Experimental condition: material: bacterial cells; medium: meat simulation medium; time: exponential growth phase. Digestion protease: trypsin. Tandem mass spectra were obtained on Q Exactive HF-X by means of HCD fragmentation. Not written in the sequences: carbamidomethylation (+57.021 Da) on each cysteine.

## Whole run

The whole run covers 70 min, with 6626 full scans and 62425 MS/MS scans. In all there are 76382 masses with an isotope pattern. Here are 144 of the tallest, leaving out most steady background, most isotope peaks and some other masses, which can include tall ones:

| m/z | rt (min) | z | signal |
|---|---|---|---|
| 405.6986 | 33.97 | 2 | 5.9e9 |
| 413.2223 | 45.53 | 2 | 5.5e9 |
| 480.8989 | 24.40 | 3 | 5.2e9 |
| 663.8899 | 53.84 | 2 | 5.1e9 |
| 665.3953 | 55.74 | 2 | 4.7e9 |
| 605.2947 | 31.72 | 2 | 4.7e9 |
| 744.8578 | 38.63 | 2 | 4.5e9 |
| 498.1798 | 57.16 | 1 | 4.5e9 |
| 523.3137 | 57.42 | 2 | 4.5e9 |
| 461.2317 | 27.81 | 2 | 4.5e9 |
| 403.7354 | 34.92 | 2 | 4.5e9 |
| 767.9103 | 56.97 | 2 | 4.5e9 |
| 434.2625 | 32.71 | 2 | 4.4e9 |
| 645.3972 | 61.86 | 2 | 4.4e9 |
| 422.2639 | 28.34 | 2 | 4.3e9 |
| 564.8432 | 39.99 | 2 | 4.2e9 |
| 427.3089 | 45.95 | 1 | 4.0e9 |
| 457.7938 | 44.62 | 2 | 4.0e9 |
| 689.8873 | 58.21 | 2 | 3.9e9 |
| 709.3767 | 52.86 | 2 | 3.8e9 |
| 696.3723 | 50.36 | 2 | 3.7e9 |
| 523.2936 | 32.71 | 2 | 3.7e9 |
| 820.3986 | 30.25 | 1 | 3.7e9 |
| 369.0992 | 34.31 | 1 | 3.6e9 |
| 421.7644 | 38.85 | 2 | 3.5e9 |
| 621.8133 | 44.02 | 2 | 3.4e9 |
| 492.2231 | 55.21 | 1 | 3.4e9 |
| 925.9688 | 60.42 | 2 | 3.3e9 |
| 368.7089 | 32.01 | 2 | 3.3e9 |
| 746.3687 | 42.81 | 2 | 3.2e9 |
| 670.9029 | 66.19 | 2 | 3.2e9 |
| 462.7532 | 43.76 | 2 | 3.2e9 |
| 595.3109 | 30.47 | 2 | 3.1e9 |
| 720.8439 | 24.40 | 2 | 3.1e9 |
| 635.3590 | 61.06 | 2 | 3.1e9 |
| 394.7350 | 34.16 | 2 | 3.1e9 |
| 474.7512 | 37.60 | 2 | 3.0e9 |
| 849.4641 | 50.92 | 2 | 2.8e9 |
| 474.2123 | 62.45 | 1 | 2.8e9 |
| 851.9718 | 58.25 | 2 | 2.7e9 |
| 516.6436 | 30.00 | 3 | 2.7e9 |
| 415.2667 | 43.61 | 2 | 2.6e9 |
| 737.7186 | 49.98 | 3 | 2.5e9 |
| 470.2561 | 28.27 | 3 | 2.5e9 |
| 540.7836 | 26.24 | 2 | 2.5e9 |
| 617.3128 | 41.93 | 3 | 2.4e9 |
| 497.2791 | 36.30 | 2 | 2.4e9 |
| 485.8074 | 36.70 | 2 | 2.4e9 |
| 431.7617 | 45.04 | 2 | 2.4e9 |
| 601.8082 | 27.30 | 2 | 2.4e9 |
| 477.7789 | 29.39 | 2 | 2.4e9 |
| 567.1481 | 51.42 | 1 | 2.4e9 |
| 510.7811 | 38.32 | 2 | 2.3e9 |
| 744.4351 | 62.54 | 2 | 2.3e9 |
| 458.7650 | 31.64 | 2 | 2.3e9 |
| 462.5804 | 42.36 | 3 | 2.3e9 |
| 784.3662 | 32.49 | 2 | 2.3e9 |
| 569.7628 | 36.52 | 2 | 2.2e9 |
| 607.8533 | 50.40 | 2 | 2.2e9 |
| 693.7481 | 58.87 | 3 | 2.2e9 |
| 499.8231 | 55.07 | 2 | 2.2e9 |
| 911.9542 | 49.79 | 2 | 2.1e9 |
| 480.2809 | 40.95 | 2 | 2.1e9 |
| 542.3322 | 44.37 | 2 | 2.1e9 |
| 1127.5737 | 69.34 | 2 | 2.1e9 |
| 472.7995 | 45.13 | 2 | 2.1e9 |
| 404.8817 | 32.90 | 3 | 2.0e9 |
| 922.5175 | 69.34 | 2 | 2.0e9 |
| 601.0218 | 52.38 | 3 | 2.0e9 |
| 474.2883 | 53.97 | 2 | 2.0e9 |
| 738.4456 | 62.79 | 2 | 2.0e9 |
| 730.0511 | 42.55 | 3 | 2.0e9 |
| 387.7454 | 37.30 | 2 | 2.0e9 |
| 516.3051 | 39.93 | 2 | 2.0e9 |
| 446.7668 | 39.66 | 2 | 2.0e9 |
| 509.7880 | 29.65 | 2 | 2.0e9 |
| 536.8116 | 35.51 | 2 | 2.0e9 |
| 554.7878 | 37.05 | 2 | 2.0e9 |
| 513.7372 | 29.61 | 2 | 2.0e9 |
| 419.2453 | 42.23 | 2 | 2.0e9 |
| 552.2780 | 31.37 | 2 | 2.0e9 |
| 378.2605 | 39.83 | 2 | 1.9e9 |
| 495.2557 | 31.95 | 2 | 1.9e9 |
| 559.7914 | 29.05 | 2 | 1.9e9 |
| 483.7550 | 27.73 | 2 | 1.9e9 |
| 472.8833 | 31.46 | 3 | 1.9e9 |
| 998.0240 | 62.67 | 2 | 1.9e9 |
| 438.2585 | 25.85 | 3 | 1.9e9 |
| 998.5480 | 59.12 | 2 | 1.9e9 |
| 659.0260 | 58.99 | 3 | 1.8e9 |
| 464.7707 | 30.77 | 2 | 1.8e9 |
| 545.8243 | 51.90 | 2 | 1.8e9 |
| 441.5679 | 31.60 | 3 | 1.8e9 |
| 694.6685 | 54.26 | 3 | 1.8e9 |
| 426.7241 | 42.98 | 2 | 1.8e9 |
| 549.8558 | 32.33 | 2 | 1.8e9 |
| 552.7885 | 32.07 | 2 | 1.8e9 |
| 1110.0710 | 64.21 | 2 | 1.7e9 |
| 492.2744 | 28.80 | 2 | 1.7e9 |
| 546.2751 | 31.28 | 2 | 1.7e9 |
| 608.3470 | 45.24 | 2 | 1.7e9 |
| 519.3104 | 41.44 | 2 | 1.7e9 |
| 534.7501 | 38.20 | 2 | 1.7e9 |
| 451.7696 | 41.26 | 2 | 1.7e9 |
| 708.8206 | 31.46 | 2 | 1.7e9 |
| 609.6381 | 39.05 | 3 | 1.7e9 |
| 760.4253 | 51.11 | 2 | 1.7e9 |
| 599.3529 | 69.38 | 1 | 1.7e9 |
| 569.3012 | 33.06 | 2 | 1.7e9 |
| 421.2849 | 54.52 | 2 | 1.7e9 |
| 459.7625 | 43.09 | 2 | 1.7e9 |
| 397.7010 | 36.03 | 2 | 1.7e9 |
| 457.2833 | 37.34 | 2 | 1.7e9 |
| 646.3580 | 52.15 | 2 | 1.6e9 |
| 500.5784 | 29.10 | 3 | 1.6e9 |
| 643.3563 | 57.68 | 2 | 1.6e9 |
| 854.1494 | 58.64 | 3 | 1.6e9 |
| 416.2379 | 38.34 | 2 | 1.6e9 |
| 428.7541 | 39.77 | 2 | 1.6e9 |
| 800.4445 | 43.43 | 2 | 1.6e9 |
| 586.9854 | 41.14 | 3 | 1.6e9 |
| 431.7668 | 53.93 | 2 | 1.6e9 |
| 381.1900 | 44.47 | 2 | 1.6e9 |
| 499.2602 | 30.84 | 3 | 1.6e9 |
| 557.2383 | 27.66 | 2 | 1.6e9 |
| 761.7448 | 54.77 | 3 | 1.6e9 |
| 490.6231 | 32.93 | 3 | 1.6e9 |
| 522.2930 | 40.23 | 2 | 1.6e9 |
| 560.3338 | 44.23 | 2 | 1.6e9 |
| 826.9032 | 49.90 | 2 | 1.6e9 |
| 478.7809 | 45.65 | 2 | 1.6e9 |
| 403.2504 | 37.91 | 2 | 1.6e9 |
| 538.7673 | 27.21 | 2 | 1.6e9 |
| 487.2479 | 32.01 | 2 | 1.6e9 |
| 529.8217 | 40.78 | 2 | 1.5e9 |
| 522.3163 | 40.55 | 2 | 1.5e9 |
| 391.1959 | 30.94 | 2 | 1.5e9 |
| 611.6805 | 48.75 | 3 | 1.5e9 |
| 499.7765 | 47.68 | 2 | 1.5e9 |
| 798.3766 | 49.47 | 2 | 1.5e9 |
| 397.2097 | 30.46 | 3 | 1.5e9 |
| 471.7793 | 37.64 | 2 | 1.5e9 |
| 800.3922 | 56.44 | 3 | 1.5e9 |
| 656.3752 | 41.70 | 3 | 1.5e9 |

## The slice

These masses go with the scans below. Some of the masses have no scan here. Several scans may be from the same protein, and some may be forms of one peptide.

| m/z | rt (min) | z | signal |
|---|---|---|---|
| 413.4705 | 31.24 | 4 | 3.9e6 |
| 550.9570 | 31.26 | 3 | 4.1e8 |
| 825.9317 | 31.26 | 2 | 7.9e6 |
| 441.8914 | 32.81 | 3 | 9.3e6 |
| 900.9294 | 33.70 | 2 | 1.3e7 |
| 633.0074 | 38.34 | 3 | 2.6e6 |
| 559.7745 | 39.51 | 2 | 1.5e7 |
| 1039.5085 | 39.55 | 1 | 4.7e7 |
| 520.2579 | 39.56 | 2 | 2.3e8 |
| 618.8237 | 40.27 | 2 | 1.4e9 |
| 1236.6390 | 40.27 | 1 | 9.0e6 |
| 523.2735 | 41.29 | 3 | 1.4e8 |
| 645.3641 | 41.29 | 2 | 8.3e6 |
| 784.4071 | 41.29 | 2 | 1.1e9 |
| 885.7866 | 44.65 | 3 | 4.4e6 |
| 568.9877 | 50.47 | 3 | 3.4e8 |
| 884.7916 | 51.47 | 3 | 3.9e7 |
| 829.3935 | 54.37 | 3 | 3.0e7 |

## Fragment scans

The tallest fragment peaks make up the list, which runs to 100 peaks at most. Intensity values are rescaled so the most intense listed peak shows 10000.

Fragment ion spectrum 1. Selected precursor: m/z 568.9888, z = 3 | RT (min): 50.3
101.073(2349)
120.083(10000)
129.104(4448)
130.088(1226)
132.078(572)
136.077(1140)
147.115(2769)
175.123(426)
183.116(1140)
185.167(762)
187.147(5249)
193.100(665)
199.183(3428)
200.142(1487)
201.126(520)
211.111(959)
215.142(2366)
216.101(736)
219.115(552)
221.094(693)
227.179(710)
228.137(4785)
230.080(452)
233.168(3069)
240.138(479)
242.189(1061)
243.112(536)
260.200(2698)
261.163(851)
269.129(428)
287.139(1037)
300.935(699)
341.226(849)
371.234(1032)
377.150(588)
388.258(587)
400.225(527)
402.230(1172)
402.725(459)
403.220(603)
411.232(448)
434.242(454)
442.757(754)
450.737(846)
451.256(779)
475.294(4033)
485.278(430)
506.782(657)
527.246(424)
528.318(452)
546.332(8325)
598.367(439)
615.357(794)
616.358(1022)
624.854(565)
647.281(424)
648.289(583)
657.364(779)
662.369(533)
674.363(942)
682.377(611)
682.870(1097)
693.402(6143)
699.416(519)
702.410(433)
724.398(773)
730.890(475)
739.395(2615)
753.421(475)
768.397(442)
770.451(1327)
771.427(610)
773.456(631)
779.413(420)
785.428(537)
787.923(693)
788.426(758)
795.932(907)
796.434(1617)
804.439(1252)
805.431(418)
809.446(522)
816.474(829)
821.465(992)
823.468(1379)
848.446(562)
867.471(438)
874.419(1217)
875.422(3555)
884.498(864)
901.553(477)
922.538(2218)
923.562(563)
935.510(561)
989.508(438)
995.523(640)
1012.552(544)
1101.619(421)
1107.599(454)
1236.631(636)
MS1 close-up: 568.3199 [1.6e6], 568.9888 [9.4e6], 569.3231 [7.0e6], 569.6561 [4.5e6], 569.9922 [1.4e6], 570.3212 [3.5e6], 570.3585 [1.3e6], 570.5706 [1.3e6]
Shortlist:
1. INLKETANQFASQLK (99%)
Source protein: YtxH domain-containing protein (RAK27_06805, A0AAW9K207)
Assignments: 101.073 imm. Q, 120.083 imm. F, 129.104 y(1)-H2O, 130.088 y(1)-NH3, 147.115 y(1), 200.142 a(2), 211.111 b(2)-NH3, 216.101 SQ internal, 219.115 FA internal, 228.137 b(2), 242.189 y(2)-H2O, 243.112 NQ internal, 260.200 y(2), 269.129 TAN-H2O internal, 287.139 TAN internal, 341.226 b(3), 371.234 y(3)-NH3, 388.258 y(3), 400.225 ASQL internal, 402.230 y(7)-H2O++, 402.725 y(7)-NH3++, 411.232 y(7)++, 434.242 b(8)-NH3++, 442.757 b(8)++, 475.294 y(4), 485.278 NLKE internal, 506.782 b(9)++, 528.318 y(5)-H2O, 546.332 y(5), 598.367 b(5), 674.363 y(12)-NH3++, 682.377 b(6)-NH3, 682.870 y(12)++, 693.402 y(6), 699.416 b(6), 730.890 y(13)-NH3++, 753.421 b(7)-NH3, 770.451 b(7), 771.427 b(14)-NH3++, 787.923 y(14)-NH3++, 788.426 y(14)-NH3++ 13C, 796.434 y(14)++, 804.439 y(7)-NH3, 821.465 y(7), 867.471 b(8)-NH3, 884.498 b(8), 935.510 y(8), 989.508 y(9)-NH3, 995.523 b(9)-NH3, 1012.552 b(9), 1107.599 y(10), 1236.631 y(11)

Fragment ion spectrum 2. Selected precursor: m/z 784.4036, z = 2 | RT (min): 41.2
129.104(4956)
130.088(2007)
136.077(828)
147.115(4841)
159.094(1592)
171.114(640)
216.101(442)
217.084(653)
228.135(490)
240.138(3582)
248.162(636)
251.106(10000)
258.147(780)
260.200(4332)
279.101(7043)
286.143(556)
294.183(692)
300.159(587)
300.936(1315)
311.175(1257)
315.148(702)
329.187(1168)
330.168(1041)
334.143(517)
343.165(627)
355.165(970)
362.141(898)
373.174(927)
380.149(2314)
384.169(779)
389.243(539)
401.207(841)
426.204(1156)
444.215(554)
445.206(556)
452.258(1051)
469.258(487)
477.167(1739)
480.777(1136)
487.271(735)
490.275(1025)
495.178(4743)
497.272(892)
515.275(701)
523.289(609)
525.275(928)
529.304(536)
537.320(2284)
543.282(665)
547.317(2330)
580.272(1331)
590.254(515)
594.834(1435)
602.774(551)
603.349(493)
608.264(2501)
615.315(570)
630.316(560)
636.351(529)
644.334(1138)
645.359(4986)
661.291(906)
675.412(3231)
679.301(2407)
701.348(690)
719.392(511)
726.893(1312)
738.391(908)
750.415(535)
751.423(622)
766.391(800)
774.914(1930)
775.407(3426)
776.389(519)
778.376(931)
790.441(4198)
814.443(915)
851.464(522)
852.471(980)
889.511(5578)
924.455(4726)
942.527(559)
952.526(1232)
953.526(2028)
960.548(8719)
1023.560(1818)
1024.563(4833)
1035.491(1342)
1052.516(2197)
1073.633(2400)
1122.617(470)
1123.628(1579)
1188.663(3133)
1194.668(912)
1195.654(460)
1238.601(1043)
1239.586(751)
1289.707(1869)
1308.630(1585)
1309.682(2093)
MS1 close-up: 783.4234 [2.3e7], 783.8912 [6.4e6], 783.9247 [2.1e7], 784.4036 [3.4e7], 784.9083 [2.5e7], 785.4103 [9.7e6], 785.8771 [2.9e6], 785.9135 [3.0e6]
Shortlist:
1. DYTDLAVDKGTEIK (99%)
Source protein: YtxH domain-containing protein (RAK27_06805, A0AAW9K207)
Assignments: 129.104 y(1)-H2O, 130.088 y(1)-NH3, 136.077 imm. Y, 147.115 y(1), 171.114 AV internal, 217.084 TD internal, 251.106 a(2), 260.200 y(2), 279.101 b(2), 286.143 AVD internal, 300.159 DLA internal, 330.168 TDL internal, 362.141 b(3)-H2O, 380.149 b(3), 389.243 y(3), 401.207 TDLA internal, 477.167 b(4)-H2O, 480.777 y(9)++, 495.178 b(4), 529.304 y(5)-H2O, 537.320 y(10)++, 547.317 y(5), 580.272 a(5), 590.254 b(5)-H2O, 594.834 y(11)++, 608.264 b(5), 636.351 y(12)-H2O++, 645.359 y(12)++, 661.291 b(6)-H2O, 675.412 y(6), 679.301 b(6), 726.893 y(13)++, 775.407 precursor-H2O++, 778.376 b(7), 790.441 y(7), 889.511 y(8), 960.548 y(9), 1073.633 y(10), 1188.663 y(11), 1289.707 y(12)
Looks chimeric with: EKDAVATTFLNQTK, charge 2, m/z 783.43; its peaks: 248.162 y(2), 258.147 b(2), 373.174 b(3), 444.215 b(4), 543.282 b(5), 952.526 y(8), 1023.560 y(9)

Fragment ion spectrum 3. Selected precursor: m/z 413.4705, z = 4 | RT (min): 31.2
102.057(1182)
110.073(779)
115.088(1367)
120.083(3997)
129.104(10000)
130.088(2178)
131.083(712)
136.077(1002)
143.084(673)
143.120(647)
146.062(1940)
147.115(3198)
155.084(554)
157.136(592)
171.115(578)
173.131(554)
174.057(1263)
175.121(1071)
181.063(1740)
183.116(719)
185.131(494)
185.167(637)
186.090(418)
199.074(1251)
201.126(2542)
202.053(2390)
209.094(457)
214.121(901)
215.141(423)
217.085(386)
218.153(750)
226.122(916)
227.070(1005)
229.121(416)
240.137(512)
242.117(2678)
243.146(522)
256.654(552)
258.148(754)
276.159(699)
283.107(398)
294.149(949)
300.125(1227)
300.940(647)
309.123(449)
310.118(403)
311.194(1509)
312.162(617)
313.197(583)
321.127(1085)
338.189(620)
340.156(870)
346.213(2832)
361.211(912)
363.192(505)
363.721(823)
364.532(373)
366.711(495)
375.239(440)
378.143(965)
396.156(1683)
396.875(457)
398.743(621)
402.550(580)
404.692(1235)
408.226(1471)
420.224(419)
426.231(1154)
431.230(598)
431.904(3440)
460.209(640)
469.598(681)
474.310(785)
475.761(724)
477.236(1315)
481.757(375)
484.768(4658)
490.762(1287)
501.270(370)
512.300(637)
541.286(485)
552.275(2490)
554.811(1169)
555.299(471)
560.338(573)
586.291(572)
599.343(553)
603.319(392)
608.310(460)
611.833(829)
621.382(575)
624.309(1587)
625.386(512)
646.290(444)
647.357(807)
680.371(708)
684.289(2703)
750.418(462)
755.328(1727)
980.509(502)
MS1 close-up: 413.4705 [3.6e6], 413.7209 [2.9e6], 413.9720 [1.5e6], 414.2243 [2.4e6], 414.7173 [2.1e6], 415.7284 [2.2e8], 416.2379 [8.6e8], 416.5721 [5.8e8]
Shortlist:
1. EDLANKTEEFKGAAK (99%)
Source protein: YtxH domain-containing protein (RAK27_06805, A0AAW9K207)
Assignments: 102.057 a(1), 120.083 imm. F, 129.104 y(1)-H2O, 130.088 y(1)-NH3, 147.115 y(1), 201.126 y(2)-NH3, 217.085 a(2), 218.153 y(2), 227.070 b(2)-H2O, 311.194 y(6)++, 340.156 b(3)-H2O, 346.213 y(4), 366.711 y(7)-H2O++, 408.226 y(11)+++, 431.230 y(8)-H2O++, 431.904 y(12)+++, 469.598 y(13)+++, 474.310 y(5), 481.757 y(9)-H2O++, 490.762 y(9)++, 554.811 y(10)++, 603.319 y(11)-NH3++, 611.833 y(11)++, 621.382 y(6), 647.357 y(12)++, 750.418 y(7), 980.509 y(9)

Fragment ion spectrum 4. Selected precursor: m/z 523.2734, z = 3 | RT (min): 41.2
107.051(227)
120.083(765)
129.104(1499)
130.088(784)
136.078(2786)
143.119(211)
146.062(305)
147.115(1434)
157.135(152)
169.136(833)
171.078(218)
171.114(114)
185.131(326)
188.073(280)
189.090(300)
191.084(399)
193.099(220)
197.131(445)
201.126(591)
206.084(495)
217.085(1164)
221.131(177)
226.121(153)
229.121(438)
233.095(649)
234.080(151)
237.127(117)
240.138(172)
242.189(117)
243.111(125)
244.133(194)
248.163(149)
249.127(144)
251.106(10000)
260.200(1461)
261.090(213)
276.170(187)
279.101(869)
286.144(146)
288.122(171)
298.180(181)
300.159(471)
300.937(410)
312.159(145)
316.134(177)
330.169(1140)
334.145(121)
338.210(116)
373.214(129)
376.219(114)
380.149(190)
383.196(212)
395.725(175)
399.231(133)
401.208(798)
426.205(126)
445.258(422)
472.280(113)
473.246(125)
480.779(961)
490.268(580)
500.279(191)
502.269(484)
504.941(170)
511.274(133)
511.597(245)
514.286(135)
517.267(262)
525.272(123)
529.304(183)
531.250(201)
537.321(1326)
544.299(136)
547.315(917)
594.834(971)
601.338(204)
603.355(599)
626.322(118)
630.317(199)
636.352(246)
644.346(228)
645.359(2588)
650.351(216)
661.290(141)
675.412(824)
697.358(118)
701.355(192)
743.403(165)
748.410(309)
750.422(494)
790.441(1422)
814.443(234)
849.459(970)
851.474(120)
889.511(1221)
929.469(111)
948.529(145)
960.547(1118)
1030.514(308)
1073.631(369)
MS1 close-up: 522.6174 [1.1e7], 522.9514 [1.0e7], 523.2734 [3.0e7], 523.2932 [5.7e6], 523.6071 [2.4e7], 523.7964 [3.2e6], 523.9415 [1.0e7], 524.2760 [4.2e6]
The same neutral mass as scan 2, at another charge and at about the same time. Shared peaks include scan 2's y(7), y(8), y(9), y(9)++, y(10), y(10)++, y(11)++ and y(12)++.
Shortlist:
1. DYTDLAVDKGTEIK (99%)
Source protein: YtxH domain-containing protein (RAK27_06805, A0AAW9K207)
Assignments: 129.104 y(1)-H2O, 130.088 y(1)-NH3, 136.078 imm. Y, 143.119 AV-CO internal, 147.115 y(1), 157.135 LA-CO internal, 171.114 AV internal, 185.131 LA internal, 189.090 TD-CO internal, 201.126 DL-CO internal, 217.085 TD internal, 229.121 DL internal, 242.189 y(2)-H2O, 244.133 DK internal, 251.106 a(2), 260.200 y(2), 261.090 b(2)-H2O, 279.101 b(2), 286.144 AVD internal, 288.122 GTE internal, 300.159 DLA internal, 312.159 TDL-H2O internal, 330.169 TDL internal, 338.210 y(6)++, 380.149 b(3), 395.725 y(7)++, 399.231 DLAV internal, 401.208 TDLA internal, 445.258 y(8)++, 472.280 y(4)-H2O, 480.779 y(9)++, 517.267 precursor-H2O+++, 529.304 y(5)-H2O, 531.250 b(10)-NH3++, 537.321 y(10)++, 547.315 y(5), 594.834 y(11)++, 636.352 y(12)-H2O++, 645.359 y(12)++, 661.290 b(6)-H2O, 675.412 y(6), 790.441 y(7), 889.511 y(8), 960.547 y(9), 1073.631 y(10)
Looks chimeric with: EKDAVATTFLNQTK, charge 3, m/z 522.62; its peaks: 248.163 y(2), 490.268 y(4), 603.355 y(5), 750.422 y(6), 851.474 y(7)

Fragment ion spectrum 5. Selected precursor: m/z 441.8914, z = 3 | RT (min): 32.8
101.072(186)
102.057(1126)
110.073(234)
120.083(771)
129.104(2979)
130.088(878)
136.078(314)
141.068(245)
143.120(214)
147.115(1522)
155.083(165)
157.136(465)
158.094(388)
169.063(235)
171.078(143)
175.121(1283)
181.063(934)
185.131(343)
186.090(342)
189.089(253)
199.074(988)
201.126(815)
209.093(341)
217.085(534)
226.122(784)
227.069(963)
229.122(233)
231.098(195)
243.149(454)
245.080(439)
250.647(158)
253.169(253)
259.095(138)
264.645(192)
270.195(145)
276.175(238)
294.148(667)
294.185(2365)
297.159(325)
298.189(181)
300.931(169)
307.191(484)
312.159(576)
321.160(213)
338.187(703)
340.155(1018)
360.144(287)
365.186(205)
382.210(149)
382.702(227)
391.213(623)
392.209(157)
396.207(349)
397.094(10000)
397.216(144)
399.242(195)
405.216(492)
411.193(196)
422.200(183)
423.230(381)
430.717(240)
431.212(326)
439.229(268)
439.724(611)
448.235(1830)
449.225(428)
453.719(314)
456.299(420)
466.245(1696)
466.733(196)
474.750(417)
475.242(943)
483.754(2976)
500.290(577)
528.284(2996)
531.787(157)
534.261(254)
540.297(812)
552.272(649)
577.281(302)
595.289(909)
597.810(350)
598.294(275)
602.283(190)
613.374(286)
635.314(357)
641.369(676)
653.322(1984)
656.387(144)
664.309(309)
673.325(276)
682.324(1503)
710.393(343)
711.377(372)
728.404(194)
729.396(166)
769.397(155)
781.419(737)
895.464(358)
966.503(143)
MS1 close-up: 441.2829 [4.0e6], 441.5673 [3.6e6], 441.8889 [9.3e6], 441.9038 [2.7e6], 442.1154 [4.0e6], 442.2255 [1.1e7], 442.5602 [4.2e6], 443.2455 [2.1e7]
Relative to scan 3, the neutral mass is about 327.20 Da lighter. The peaks in common include scan 3's y(1). Shifted by that mass, divided by the ion's charge: that scan's y(6) to 294.185 (y(2) here), y(9) to 653.322 (y(5) here), y(10)++ to 391.213 (y(6)++ here), y(11)++ to 448.235 (y(7)++ here), y(12)++ to 483.754 (y(8)++ here).
Shortlist:
1. EDLANKTEEFK (99%)
Source protein: YtxH domain-containing protein (RAK27_06805, A0AAW9K207)
Assignments: 102.057 a(1), 120.083 imm. F, 129.104 y(1)-H2O, 130.088 y(1)-NH3, 147.115 y(1), 217.085 a(2), 227.069 b(2)-H2O, 245.080 b(2), 276.175 y(2)-H2O, 294.185 y(2), 340.155 b(3)-H2O, 360.144 TEE internal, 382.210 y(6)-H2O++, 382.702 y(6)-NH3++, 391.213 y(6)++, 405.216 y(3)-H2O, 411.193 b(4)-H2O, 423.230 y(3), 439.229 y(7)-H2O++, 439.724 y(7)-NH3++, 448.235 y(7)++, 474.750 y(8)-H2O++, 475.242 y(8)-NH3++, 483.754 y(8)++, 531.787 y(9)-NH3++, 534.261 y(4)-H2O, 540.297 y(9)++, 552.272 y(4), 597.810 y(10)++, 635.314 y(5)-H2O, 653.322 y(5), 781.419 y(6), 895.464 y(7), 966.503 y(8)
Looks chimeric with: LREEISEQYR, charge 3, m/z 441.57; its peaks: 175.121 y(1), 270.195 b(2), 338.187 y(2), 399.242 b(3), 466.245 y(3), 528.284 b(4), 595.289 y(4), 641.369 b(5), 682.324 y(5), 728.404 b(6)

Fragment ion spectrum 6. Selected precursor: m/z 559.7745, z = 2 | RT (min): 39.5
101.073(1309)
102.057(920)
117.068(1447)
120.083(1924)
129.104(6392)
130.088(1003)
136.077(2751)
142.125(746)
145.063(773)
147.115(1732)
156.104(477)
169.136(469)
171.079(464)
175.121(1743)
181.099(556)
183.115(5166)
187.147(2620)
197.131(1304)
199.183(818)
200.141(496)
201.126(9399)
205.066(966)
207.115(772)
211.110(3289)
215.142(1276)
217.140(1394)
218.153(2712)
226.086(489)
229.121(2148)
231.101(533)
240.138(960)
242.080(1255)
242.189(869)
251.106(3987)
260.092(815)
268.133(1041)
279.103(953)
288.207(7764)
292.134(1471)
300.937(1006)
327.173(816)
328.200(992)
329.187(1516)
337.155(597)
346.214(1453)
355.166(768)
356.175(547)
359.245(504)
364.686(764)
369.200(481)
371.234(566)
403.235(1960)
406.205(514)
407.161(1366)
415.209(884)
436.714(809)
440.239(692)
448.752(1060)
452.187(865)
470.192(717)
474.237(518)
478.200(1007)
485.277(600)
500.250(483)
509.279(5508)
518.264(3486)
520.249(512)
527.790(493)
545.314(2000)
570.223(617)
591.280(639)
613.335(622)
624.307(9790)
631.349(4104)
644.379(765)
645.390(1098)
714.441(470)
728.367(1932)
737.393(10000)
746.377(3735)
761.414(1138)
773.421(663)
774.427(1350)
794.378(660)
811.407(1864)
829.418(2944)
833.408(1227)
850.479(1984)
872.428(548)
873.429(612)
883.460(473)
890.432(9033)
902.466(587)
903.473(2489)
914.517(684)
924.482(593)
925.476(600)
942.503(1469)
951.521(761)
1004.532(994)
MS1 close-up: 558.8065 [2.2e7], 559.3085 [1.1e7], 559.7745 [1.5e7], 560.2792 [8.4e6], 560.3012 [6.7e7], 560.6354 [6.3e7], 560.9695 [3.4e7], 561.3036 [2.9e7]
Shortlist:
1. EVGSDLDDIR (90%)
Source protein: YtxH domain-containing protein (RAK27_06805, A0AAW9K207)
Assignments: 102.057 a(1), 175.121 y(1), 201.126 a(2), 211.110 b(2)-H2O, 229.121 b(2), 242.080 GSD-H2O internal, 260.092 GSD internal, 268.133 b(3)-H2O, 288.207 y(2), 355.166 b(4)-H2O, 364.686 y(6)-H2O++, 403.235 y(3), 436.714 y(8)-H2O++, 470.192 b(5)-H2O, 500.250 y(4)-H2O, 518.264 y(4), 613.335 y(5)-H2O, 631.349 y(5), 728.367 y(6)-H2O, 746.377 y(6), 833.408 y(7), 872.428 y(8)-H2O, 873.429 y(8)-H2O 13C, 890.432 y(8)
Looks chimeric with: LTEEVGELAR, charge 2, m/z 558.81; its peaks: 215.142 b(2), 359.245 y(3), 545.314 y(5), 644.379 y(6), 773.421 y(7), 902.466 y(8)

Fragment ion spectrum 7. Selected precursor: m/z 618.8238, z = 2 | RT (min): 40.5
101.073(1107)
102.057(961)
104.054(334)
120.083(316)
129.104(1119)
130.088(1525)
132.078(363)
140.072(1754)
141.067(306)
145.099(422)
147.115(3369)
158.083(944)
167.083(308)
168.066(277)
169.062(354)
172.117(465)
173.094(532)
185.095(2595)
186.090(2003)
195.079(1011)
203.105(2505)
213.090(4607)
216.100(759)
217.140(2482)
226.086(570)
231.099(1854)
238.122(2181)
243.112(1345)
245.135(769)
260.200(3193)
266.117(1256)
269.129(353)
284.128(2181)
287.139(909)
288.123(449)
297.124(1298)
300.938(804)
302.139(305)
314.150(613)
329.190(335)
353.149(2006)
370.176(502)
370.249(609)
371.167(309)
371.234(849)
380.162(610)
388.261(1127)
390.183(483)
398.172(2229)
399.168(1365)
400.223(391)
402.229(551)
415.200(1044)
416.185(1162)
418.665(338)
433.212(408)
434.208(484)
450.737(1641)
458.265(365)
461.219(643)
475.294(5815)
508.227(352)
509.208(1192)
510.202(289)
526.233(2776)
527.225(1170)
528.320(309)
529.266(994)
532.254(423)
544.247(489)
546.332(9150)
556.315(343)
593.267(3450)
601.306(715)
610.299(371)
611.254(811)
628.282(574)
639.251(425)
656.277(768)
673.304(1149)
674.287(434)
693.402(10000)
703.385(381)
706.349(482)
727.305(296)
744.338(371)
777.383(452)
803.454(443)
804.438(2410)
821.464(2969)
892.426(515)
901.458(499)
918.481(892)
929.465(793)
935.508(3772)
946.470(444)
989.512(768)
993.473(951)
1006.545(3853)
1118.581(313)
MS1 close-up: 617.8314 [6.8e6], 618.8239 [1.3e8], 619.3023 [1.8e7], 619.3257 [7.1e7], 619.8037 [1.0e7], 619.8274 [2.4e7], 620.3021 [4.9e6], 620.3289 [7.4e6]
Against scan 1, the neutral mass is about 468.31 Da lighter. Shared peaks include scan 1's y(1), y(2), y(3), y(4), y(5), y(6), y(7) and y(8). Shifted by that mass: that scan's b(6) to 231.099 (b(2) here), b(7) to 302.139 (b(3) here), b(8) to 416.185 (b(4) here), b(9) to 544.247 (b(5) here).
Shortlist:
1. ETANQFASQLK (99%)
Source protein: YtxH domain-containing protein (RAK27_06805, A0AAW9K207)
Assignments: 101.073 imm. Q, 102.057 a(1), 120.083 imm. F, 129.104 y(1)-H2O, 130.088 y(1)-NH3, 145.099 TA-CO internal, 147.115 y(1), 173.094 TA internal, 186.090 AN internal, 203.105 a(2), 213.090 b(2)-H2O, 216.100 SQ internal, 231.099 b(2), 243.112 NQ internal, 260.200 y(2), 269.129 TAN-H2O internal, 284.128 b(3)-H2O, 287.139 TAN internal, 302.139 b(3), 314.150 ANQ internal, 370.249 y(3)-H2O, 371.234 y(3)-NH3, 388.261 y(3), 390.183 NQF internal, 398.172 b(4)-H2O, 400.223 ASQL internal, 402.229 y(7)-H2O++, 415.200 TANQ internal, 416.185 b(4), 434.208 QFAS internal, 458.265 y(4)-NH3, 461.219 ANQF internal, 475.294 y(4), 526.233 b(5)-H2O, 528.320 y(5)-H2O, 544.247 b(5), 546.332 y(5), 673.304 b(6)-H2O, 674.287 b(6)-NH3, 693.402 y(6), 744.338 b(7)-H2O, 803.454 y(7)-H2O, 804.438 y(7)-NH3, 821.464 y(7), 918.481 y(8)-NH3, 935.508 y(8), 989.512 y(9)-NH3, 1006.545 y(9)
Looks chimeric with: MLTDAIPSM[Oxidation]DK, charge 2, m/z 619.30; its peaks: 245.135 b(2), 532.254 b(5), 593.267 y(5), 706.349 y(6), 892.426 y(8), 993.473 y(9)

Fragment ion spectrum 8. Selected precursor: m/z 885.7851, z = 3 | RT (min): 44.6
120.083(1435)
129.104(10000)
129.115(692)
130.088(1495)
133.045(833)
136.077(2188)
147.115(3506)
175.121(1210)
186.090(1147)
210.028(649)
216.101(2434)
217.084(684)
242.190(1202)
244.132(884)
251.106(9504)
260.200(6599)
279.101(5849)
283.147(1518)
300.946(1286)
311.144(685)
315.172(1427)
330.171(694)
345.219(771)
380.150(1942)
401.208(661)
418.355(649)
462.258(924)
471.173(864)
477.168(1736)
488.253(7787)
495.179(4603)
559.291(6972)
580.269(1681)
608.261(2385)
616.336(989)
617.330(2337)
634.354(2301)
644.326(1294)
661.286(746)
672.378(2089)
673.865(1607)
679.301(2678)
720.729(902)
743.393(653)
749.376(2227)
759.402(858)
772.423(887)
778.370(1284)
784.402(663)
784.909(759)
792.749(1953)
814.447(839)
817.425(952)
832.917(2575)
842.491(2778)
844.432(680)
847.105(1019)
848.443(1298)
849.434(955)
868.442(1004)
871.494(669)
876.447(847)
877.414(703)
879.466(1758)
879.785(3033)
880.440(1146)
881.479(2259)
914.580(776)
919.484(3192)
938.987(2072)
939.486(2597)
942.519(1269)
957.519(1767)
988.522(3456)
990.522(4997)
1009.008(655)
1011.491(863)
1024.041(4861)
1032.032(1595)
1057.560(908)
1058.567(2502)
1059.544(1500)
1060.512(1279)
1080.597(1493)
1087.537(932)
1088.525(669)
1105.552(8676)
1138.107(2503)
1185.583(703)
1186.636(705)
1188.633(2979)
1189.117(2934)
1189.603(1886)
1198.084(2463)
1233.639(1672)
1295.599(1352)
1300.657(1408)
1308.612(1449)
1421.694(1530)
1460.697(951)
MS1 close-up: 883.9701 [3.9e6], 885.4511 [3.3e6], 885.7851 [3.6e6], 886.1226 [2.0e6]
Shortlist:
1. DYTDLAVDKGTEIKN[Deamidated]AAVDATSDIK via the M+1 peak (90%)
Source protein: YtxH domain-containing protein (RAK27_06805, A0AAW9K207)
Assignments: 129.104 y(1)-H2O, 130.088 y(1)-NH3, 136.077 imm. Y, 147.115 y(1), 217.084 TD internal, 242.190 y(2)-H2O, 244.132 DK internal, 251.106 a(2), 260.200 y(2), 279.101 b(2), 315.172 KN[Deamidated]A internal, 330.171 TDL internal, 380.150 b(3), 401.208 TDLA internal, 462.258 y(4), 477.168 b(4)-H2O, 495.179 b(4), 580.269 a(5), 608.261 b(5), 616.336 y(6)-H2O, 617.330 y(12)++, 634.354 y(6), 661.286 b(6)-H2O, 673.865 y(13)++, 679.301 b(6), 749.376 y(7), 778.370 b(7), 792.749 y(23)+++, 817.425 y(16)++, 832.917 b(15)++, 847.105 y(24)+++, 848.443 y(8), 868.442 b(16)++, 879.785 precursor-NH3+++, 881.479 y(17)++, 919.484 y(9), 938.987 y(18)++, 939.486 y(18)++ 13C, 988.522 y(19)++, 990.522 y(10), 1024.041 y(20)++, 1060.512 b(10)-H2O, 1080.597 y(21)++, 1087.537 y(11)-H2O, 1088.525 y(11)-NH3, 1105.552 y(11), 1138.107 y(22)++, 1188.633 y(23)++, 1198.084 b(23)++, 1233.639 y(12), 1308.612 b(12), 1421.694 b(13)

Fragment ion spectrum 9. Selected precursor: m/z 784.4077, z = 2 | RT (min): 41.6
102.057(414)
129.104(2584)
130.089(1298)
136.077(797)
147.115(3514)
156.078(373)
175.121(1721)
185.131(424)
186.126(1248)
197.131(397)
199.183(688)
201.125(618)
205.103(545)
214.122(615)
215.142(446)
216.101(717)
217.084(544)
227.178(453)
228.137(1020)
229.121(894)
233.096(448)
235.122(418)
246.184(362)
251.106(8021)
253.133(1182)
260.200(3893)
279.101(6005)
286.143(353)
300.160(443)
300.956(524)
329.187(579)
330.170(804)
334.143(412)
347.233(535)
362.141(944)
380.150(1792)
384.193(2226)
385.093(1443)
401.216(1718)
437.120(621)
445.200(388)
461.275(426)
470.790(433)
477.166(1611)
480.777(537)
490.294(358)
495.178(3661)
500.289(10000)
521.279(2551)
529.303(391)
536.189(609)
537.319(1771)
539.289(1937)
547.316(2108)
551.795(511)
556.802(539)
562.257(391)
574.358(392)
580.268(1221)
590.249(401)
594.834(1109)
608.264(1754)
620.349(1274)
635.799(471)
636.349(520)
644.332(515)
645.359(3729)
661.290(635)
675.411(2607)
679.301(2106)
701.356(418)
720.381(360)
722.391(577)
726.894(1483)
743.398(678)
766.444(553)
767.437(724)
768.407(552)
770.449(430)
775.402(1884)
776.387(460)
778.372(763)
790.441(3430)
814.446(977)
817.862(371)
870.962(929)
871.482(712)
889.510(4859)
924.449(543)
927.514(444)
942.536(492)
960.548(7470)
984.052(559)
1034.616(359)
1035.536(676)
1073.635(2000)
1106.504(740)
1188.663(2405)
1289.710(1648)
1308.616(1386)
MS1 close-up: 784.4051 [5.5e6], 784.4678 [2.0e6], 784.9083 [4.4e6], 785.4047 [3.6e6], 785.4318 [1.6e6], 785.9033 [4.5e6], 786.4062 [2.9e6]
Same neutral mass as scan 4, in a different charge state and at about the same time. Recurring here: that scan's y(7), y(8), y(9), y(9)++, y(10), y(10)++, y(11)++ and y(12)++.
Shortlist:
1. DYTDLAVDKGTEIK (99%)
Source protein: YtxH domain-containing protein (RAK27_06805, A0AAW9K207)
Assignments: 102.057 imm. E, 129.104 y(1)-H2O, 130.089 y(1)-NH3, 136.077 imm. Y, 147.115 y(1), 185.131 LA internal, 186.126 KG internal, 201.125 DL-CO internal, 217.084 TD internal, 229.121 DL internal, 251.106 a(2), 260.200 y(2), 279.101 b(2), 286.143 AVD internal, 300.160 DLA internal, 330.170 TDL internal, 362.141 b(3)-H2O, 380.150 b(3), 477.166 b(4)-H2O, 480.777 y(9)++, 490.294 y(4), 495.178 b(4), 529.303 y(5)-H2O, 537.319 y(10)++, 547.316 y(5), 580.268 a(5), 590.249 b(5)-H2O, 594.834 y(11)++, 608.264 b(5), 636.349 y(12)-H2O++, 645.359 y(12)++, 661.290 b(6)-H2O, 675.411 y(6), 679.301 b(6), 726.894 y(13)++, 775.402 precursor-H2O++, 778.372 b(7), 790.441 y(7), 889.510 y(8), 942.536 y(9)-H2O, 960.548 y(9), 1073.635 y(10), 1188.663 y(11), 1289.710 y(12), 1308.616 b(12)

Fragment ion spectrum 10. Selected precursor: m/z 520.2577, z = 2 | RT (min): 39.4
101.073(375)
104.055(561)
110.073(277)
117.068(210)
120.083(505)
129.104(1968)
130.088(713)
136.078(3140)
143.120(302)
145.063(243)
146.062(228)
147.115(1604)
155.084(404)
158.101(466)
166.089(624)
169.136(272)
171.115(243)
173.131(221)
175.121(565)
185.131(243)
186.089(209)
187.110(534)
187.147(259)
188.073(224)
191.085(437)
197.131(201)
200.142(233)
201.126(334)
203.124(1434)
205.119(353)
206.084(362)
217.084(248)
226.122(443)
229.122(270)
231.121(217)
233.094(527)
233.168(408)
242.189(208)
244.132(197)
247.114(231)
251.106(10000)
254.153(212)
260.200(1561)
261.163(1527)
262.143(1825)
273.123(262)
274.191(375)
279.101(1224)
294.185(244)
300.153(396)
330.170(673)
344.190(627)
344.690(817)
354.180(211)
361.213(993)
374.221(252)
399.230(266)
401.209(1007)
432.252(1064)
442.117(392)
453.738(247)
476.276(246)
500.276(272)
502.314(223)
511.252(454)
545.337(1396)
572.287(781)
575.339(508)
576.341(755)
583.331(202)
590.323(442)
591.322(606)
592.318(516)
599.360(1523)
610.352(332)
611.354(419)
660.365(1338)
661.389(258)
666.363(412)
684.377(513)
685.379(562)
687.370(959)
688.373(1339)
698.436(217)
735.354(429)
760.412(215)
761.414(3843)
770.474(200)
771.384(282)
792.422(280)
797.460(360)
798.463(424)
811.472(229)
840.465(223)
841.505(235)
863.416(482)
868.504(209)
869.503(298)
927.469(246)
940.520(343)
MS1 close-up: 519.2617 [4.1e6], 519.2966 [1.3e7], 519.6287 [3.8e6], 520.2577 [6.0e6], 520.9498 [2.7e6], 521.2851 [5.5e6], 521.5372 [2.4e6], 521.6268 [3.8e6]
Against scan 2, this peptide measures about 528.29 Da lighter. Recurring here: scan 2's b(2) and y(1). Shifted by that mass: that scan's y(7) to 262.143 (y(2) here), y(8) to 361.213 (y(3) here), y(9) to 432.252 (y(4) here), y(10) to 545.337 (y(5) here), y(11) to 660.365 (y(6) here).
Shortlist:
1. DYTDLAVDK (99%)
Source protein: YtxH domain-containing protein (RAK27_06805, A0AAW9K207)
Assignments: 129.104 y(1)-H2O, 130.088 y(1)-NH3, 136.078 imm. Y, 143.120 AV-CO internal, 147.115 y(1), 171.115 AV internal, 185.131 LA internal, 201.126 DL-CO internal, 217.084 TD internal, 229.122 DL internal, 244.132 y(2)-H2O, 251.106 a(2), 262.143 y(2), 279.101 b(2), 330.170 TDL internal, 344.190 y(3)-NH3, 361.213 y(3), 399.230 DLAV internal, 401.209 TDLA internal, 432.252 y(4), 453.738 y(8)-H2O++, 511.252 precursor-H2O++, 545.337 y(5), 660.365 y(6), 761.414 y(7)
Looks chimeric with: TRPVETLAPGVMQR, charge 3, m/z 518.96; its peaks: 175.121 y(1), 583.331 b(5), 684.377 b(6), 687.370 y(6), 797.460 b(7), 868.504 b(8)

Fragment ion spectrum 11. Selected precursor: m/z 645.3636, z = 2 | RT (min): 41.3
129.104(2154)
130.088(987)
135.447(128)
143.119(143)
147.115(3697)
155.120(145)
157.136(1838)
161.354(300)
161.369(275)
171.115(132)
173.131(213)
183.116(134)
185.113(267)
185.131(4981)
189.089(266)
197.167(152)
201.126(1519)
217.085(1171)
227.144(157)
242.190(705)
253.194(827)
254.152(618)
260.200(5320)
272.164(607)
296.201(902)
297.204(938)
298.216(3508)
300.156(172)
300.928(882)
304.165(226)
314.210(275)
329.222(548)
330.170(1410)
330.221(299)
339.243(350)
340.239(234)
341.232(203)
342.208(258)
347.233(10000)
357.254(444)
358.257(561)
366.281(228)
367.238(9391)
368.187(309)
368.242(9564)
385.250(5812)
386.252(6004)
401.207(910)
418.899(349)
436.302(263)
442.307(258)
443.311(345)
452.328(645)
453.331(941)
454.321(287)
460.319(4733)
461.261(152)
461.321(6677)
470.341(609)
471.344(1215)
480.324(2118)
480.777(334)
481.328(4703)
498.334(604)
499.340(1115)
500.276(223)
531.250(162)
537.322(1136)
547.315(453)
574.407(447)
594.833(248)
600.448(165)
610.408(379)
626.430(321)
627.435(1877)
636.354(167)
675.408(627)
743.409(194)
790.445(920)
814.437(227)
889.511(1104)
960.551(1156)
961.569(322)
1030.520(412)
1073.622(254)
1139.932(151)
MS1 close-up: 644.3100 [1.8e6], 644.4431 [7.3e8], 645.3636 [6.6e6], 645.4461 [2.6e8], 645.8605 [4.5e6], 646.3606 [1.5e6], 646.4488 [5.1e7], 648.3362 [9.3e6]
Against scan 2, this peptide measures about 278.08 Da lighter. The two peak together, so the shorter may have broken off the longer in the ion source. Recurring here: that scan's y(6), y(7), y(8), y(9), y(9)++, y(10), y(10)++ and y(11)++.
Shortlist:
1. TDLAVDKGTEIK (99%)
Source protein: YtxH domain-containing protein (RAK27_06805, A0AAW9K207)
Assignments: 129.104 y(1)-H2O, 130.088 y(1)-NH3, 147.115 y(1), 189.089 a(2), 217.085 b(2), 242.190 y(2)-H2O, 260.200 y(2), 330.170 b(3), 401.207 b(4), 480.777 y(9)++, 500.276 b(5), 537.322 y(10)++, 547.315 y(5), 594.833 y(11)++, 636.354 precursor-H2O++, 675.408 y(6), 743.409 b(7), 790.445 y(7), 889.511 y(8), 960.551 y(9), 1030.520 b(10), 1073.622 y(10)

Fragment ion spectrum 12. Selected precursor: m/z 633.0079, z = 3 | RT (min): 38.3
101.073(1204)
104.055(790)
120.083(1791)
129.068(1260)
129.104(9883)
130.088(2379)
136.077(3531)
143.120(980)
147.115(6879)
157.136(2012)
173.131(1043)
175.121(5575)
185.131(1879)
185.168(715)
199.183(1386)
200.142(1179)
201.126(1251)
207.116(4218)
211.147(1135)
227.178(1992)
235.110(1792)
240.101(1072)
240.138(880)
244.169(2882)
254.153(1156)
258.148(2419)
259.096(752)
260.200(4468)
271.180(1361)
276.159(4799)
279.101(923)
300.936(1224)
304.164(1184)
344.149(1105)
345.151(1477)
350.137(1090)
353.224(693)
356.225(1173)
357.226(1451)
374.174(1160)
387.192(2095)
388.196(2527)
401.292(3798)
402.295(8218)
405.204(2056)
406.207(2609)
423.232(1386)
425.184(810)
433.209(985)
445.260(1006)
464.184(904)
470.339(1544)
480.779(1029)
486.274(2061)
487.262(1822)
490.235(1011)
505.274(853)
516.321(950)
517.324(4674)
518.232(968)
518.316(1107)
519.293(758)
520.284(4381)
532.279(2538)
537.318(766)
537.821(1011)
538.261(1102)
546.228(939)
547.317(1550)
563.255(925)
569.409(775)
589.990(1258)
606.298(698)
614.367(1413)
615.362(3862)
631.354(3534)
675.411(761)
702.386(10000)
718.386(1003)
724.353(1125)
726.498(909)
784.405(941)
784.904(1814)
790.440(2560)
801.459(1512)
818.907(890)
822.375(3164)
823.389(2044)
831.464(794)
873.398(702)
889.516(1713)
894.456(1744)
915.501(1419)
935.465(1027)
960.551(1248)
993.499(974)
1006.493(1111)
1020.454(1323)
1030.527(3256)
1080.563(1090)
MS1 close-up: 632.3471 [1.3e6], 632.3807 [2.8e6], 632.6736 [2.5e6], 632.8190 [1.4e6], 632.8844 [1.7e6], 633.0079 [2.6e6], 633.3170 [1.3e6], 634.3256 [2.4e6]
Shortlist:
1. GAAKDYTDLAVDKGTEIK via the M+2 peak (99%)
Source protein: YtxH domain-containing protein (RAK27_06805, A0AAW9K207)
Assignments: 101.073 a(2), 129.068 b(2), 129.104 y(1)-H2O, 130.088 y(1)-NH3, 136.077 imm. Y, 147.115 y(1), 260.200 y(2), 445.260 y(8)++, 480.779 y(9)++, 537.318 y(10)++, 537.821 y(10)++ 13C, 547.317 y(5), 606.298 b(6), 675.411 y(6), 718.386 y(13)-NH3++, 784.405 y(14)++, 784.904 y(14)++ 13C, 790.440 y(7), 822.375 b(8), 889.516 y(8), 935.465 b(9), 960.551 y(9), 1006.493 b(10)

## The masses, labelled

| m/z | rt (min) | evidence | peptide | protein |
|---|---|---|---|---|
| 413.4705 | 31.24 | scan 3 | EDLANKTEEFKGAAK | YtxH domain-containing protein (A0AAW9K207) |
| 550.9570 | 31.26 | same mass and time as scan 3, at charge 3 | EDLANKTEEFKGAAK | YtxH domain-containing protein (A0AAW9K207) |
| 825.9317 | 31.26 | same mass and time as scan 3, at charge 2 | EDLANKTEEFKGAAK | YtxH domain-containing protein (A0AAW9K207) |
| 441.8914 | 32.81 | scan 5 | EDLANKTEEFK | YtxH domain-containing protein (A0AAW9K207) |
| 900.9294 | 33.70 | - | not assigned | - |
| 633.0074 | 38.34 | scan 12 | GAAKDYTDLAVDKGTEIK via the M+2 peak | YtxH domain-containing protein (A0AAW9K207) |
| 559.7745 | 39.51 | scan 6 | EVGSDLDDIR | YtxH domain-containing protein (A0AAW9K207) |
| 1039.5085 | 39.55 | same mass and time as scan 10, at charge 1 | DYTDLAVDK | YtxH domain-containing protein (A0AAW9K207) |
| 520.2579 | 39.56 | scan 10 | DYTDLAVDK | YtxH domain-containing protein (A0AAW9K207) |
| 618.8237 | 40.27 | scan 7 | ETANQFASQLK | YtxH domain-containing protein (A0AAW9K207) |
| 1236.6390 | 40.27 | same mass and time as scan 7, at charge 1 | ETANQFASQLK | YtxH domain-containing protein (A0AAW9K207) |
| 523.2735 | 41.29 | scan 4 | DYTDLAVDKGTEIK | YtxH domain-containing protein (A0AAW9K207) |
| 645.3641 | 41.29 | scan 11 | TDLAVDKGTEIK | YtxH domain-containing protein (A0AAW9K207) |
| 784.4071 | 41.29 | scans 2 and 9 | DYTDLAVDKGTEIK | YtxH domain-containing protein (A0AAW9K207) |
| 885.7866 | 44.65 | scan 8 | DYTDLAVDKGTEIKN[Deamidated]AAVDATSDIK via the M+1 peak | YtxH domain-containing protein (A0AAW9K207) |
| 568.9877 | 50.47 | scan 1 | INLKETANQFASQLK | YtxH domain-containing protein (A0AAW9K207) |
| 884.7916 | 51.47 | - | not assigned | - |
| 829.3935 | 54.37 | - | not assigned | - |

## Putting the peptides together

- Scans 1, 2, 3, 4, 5, 6, 7, 8, 9, 10, 11 and 12: 10 peptides of YtxH domain-containing protein (RAK27_06805, A0AAW9K207). These scans cover residues 35-89 and 94-103 of its 177 residues.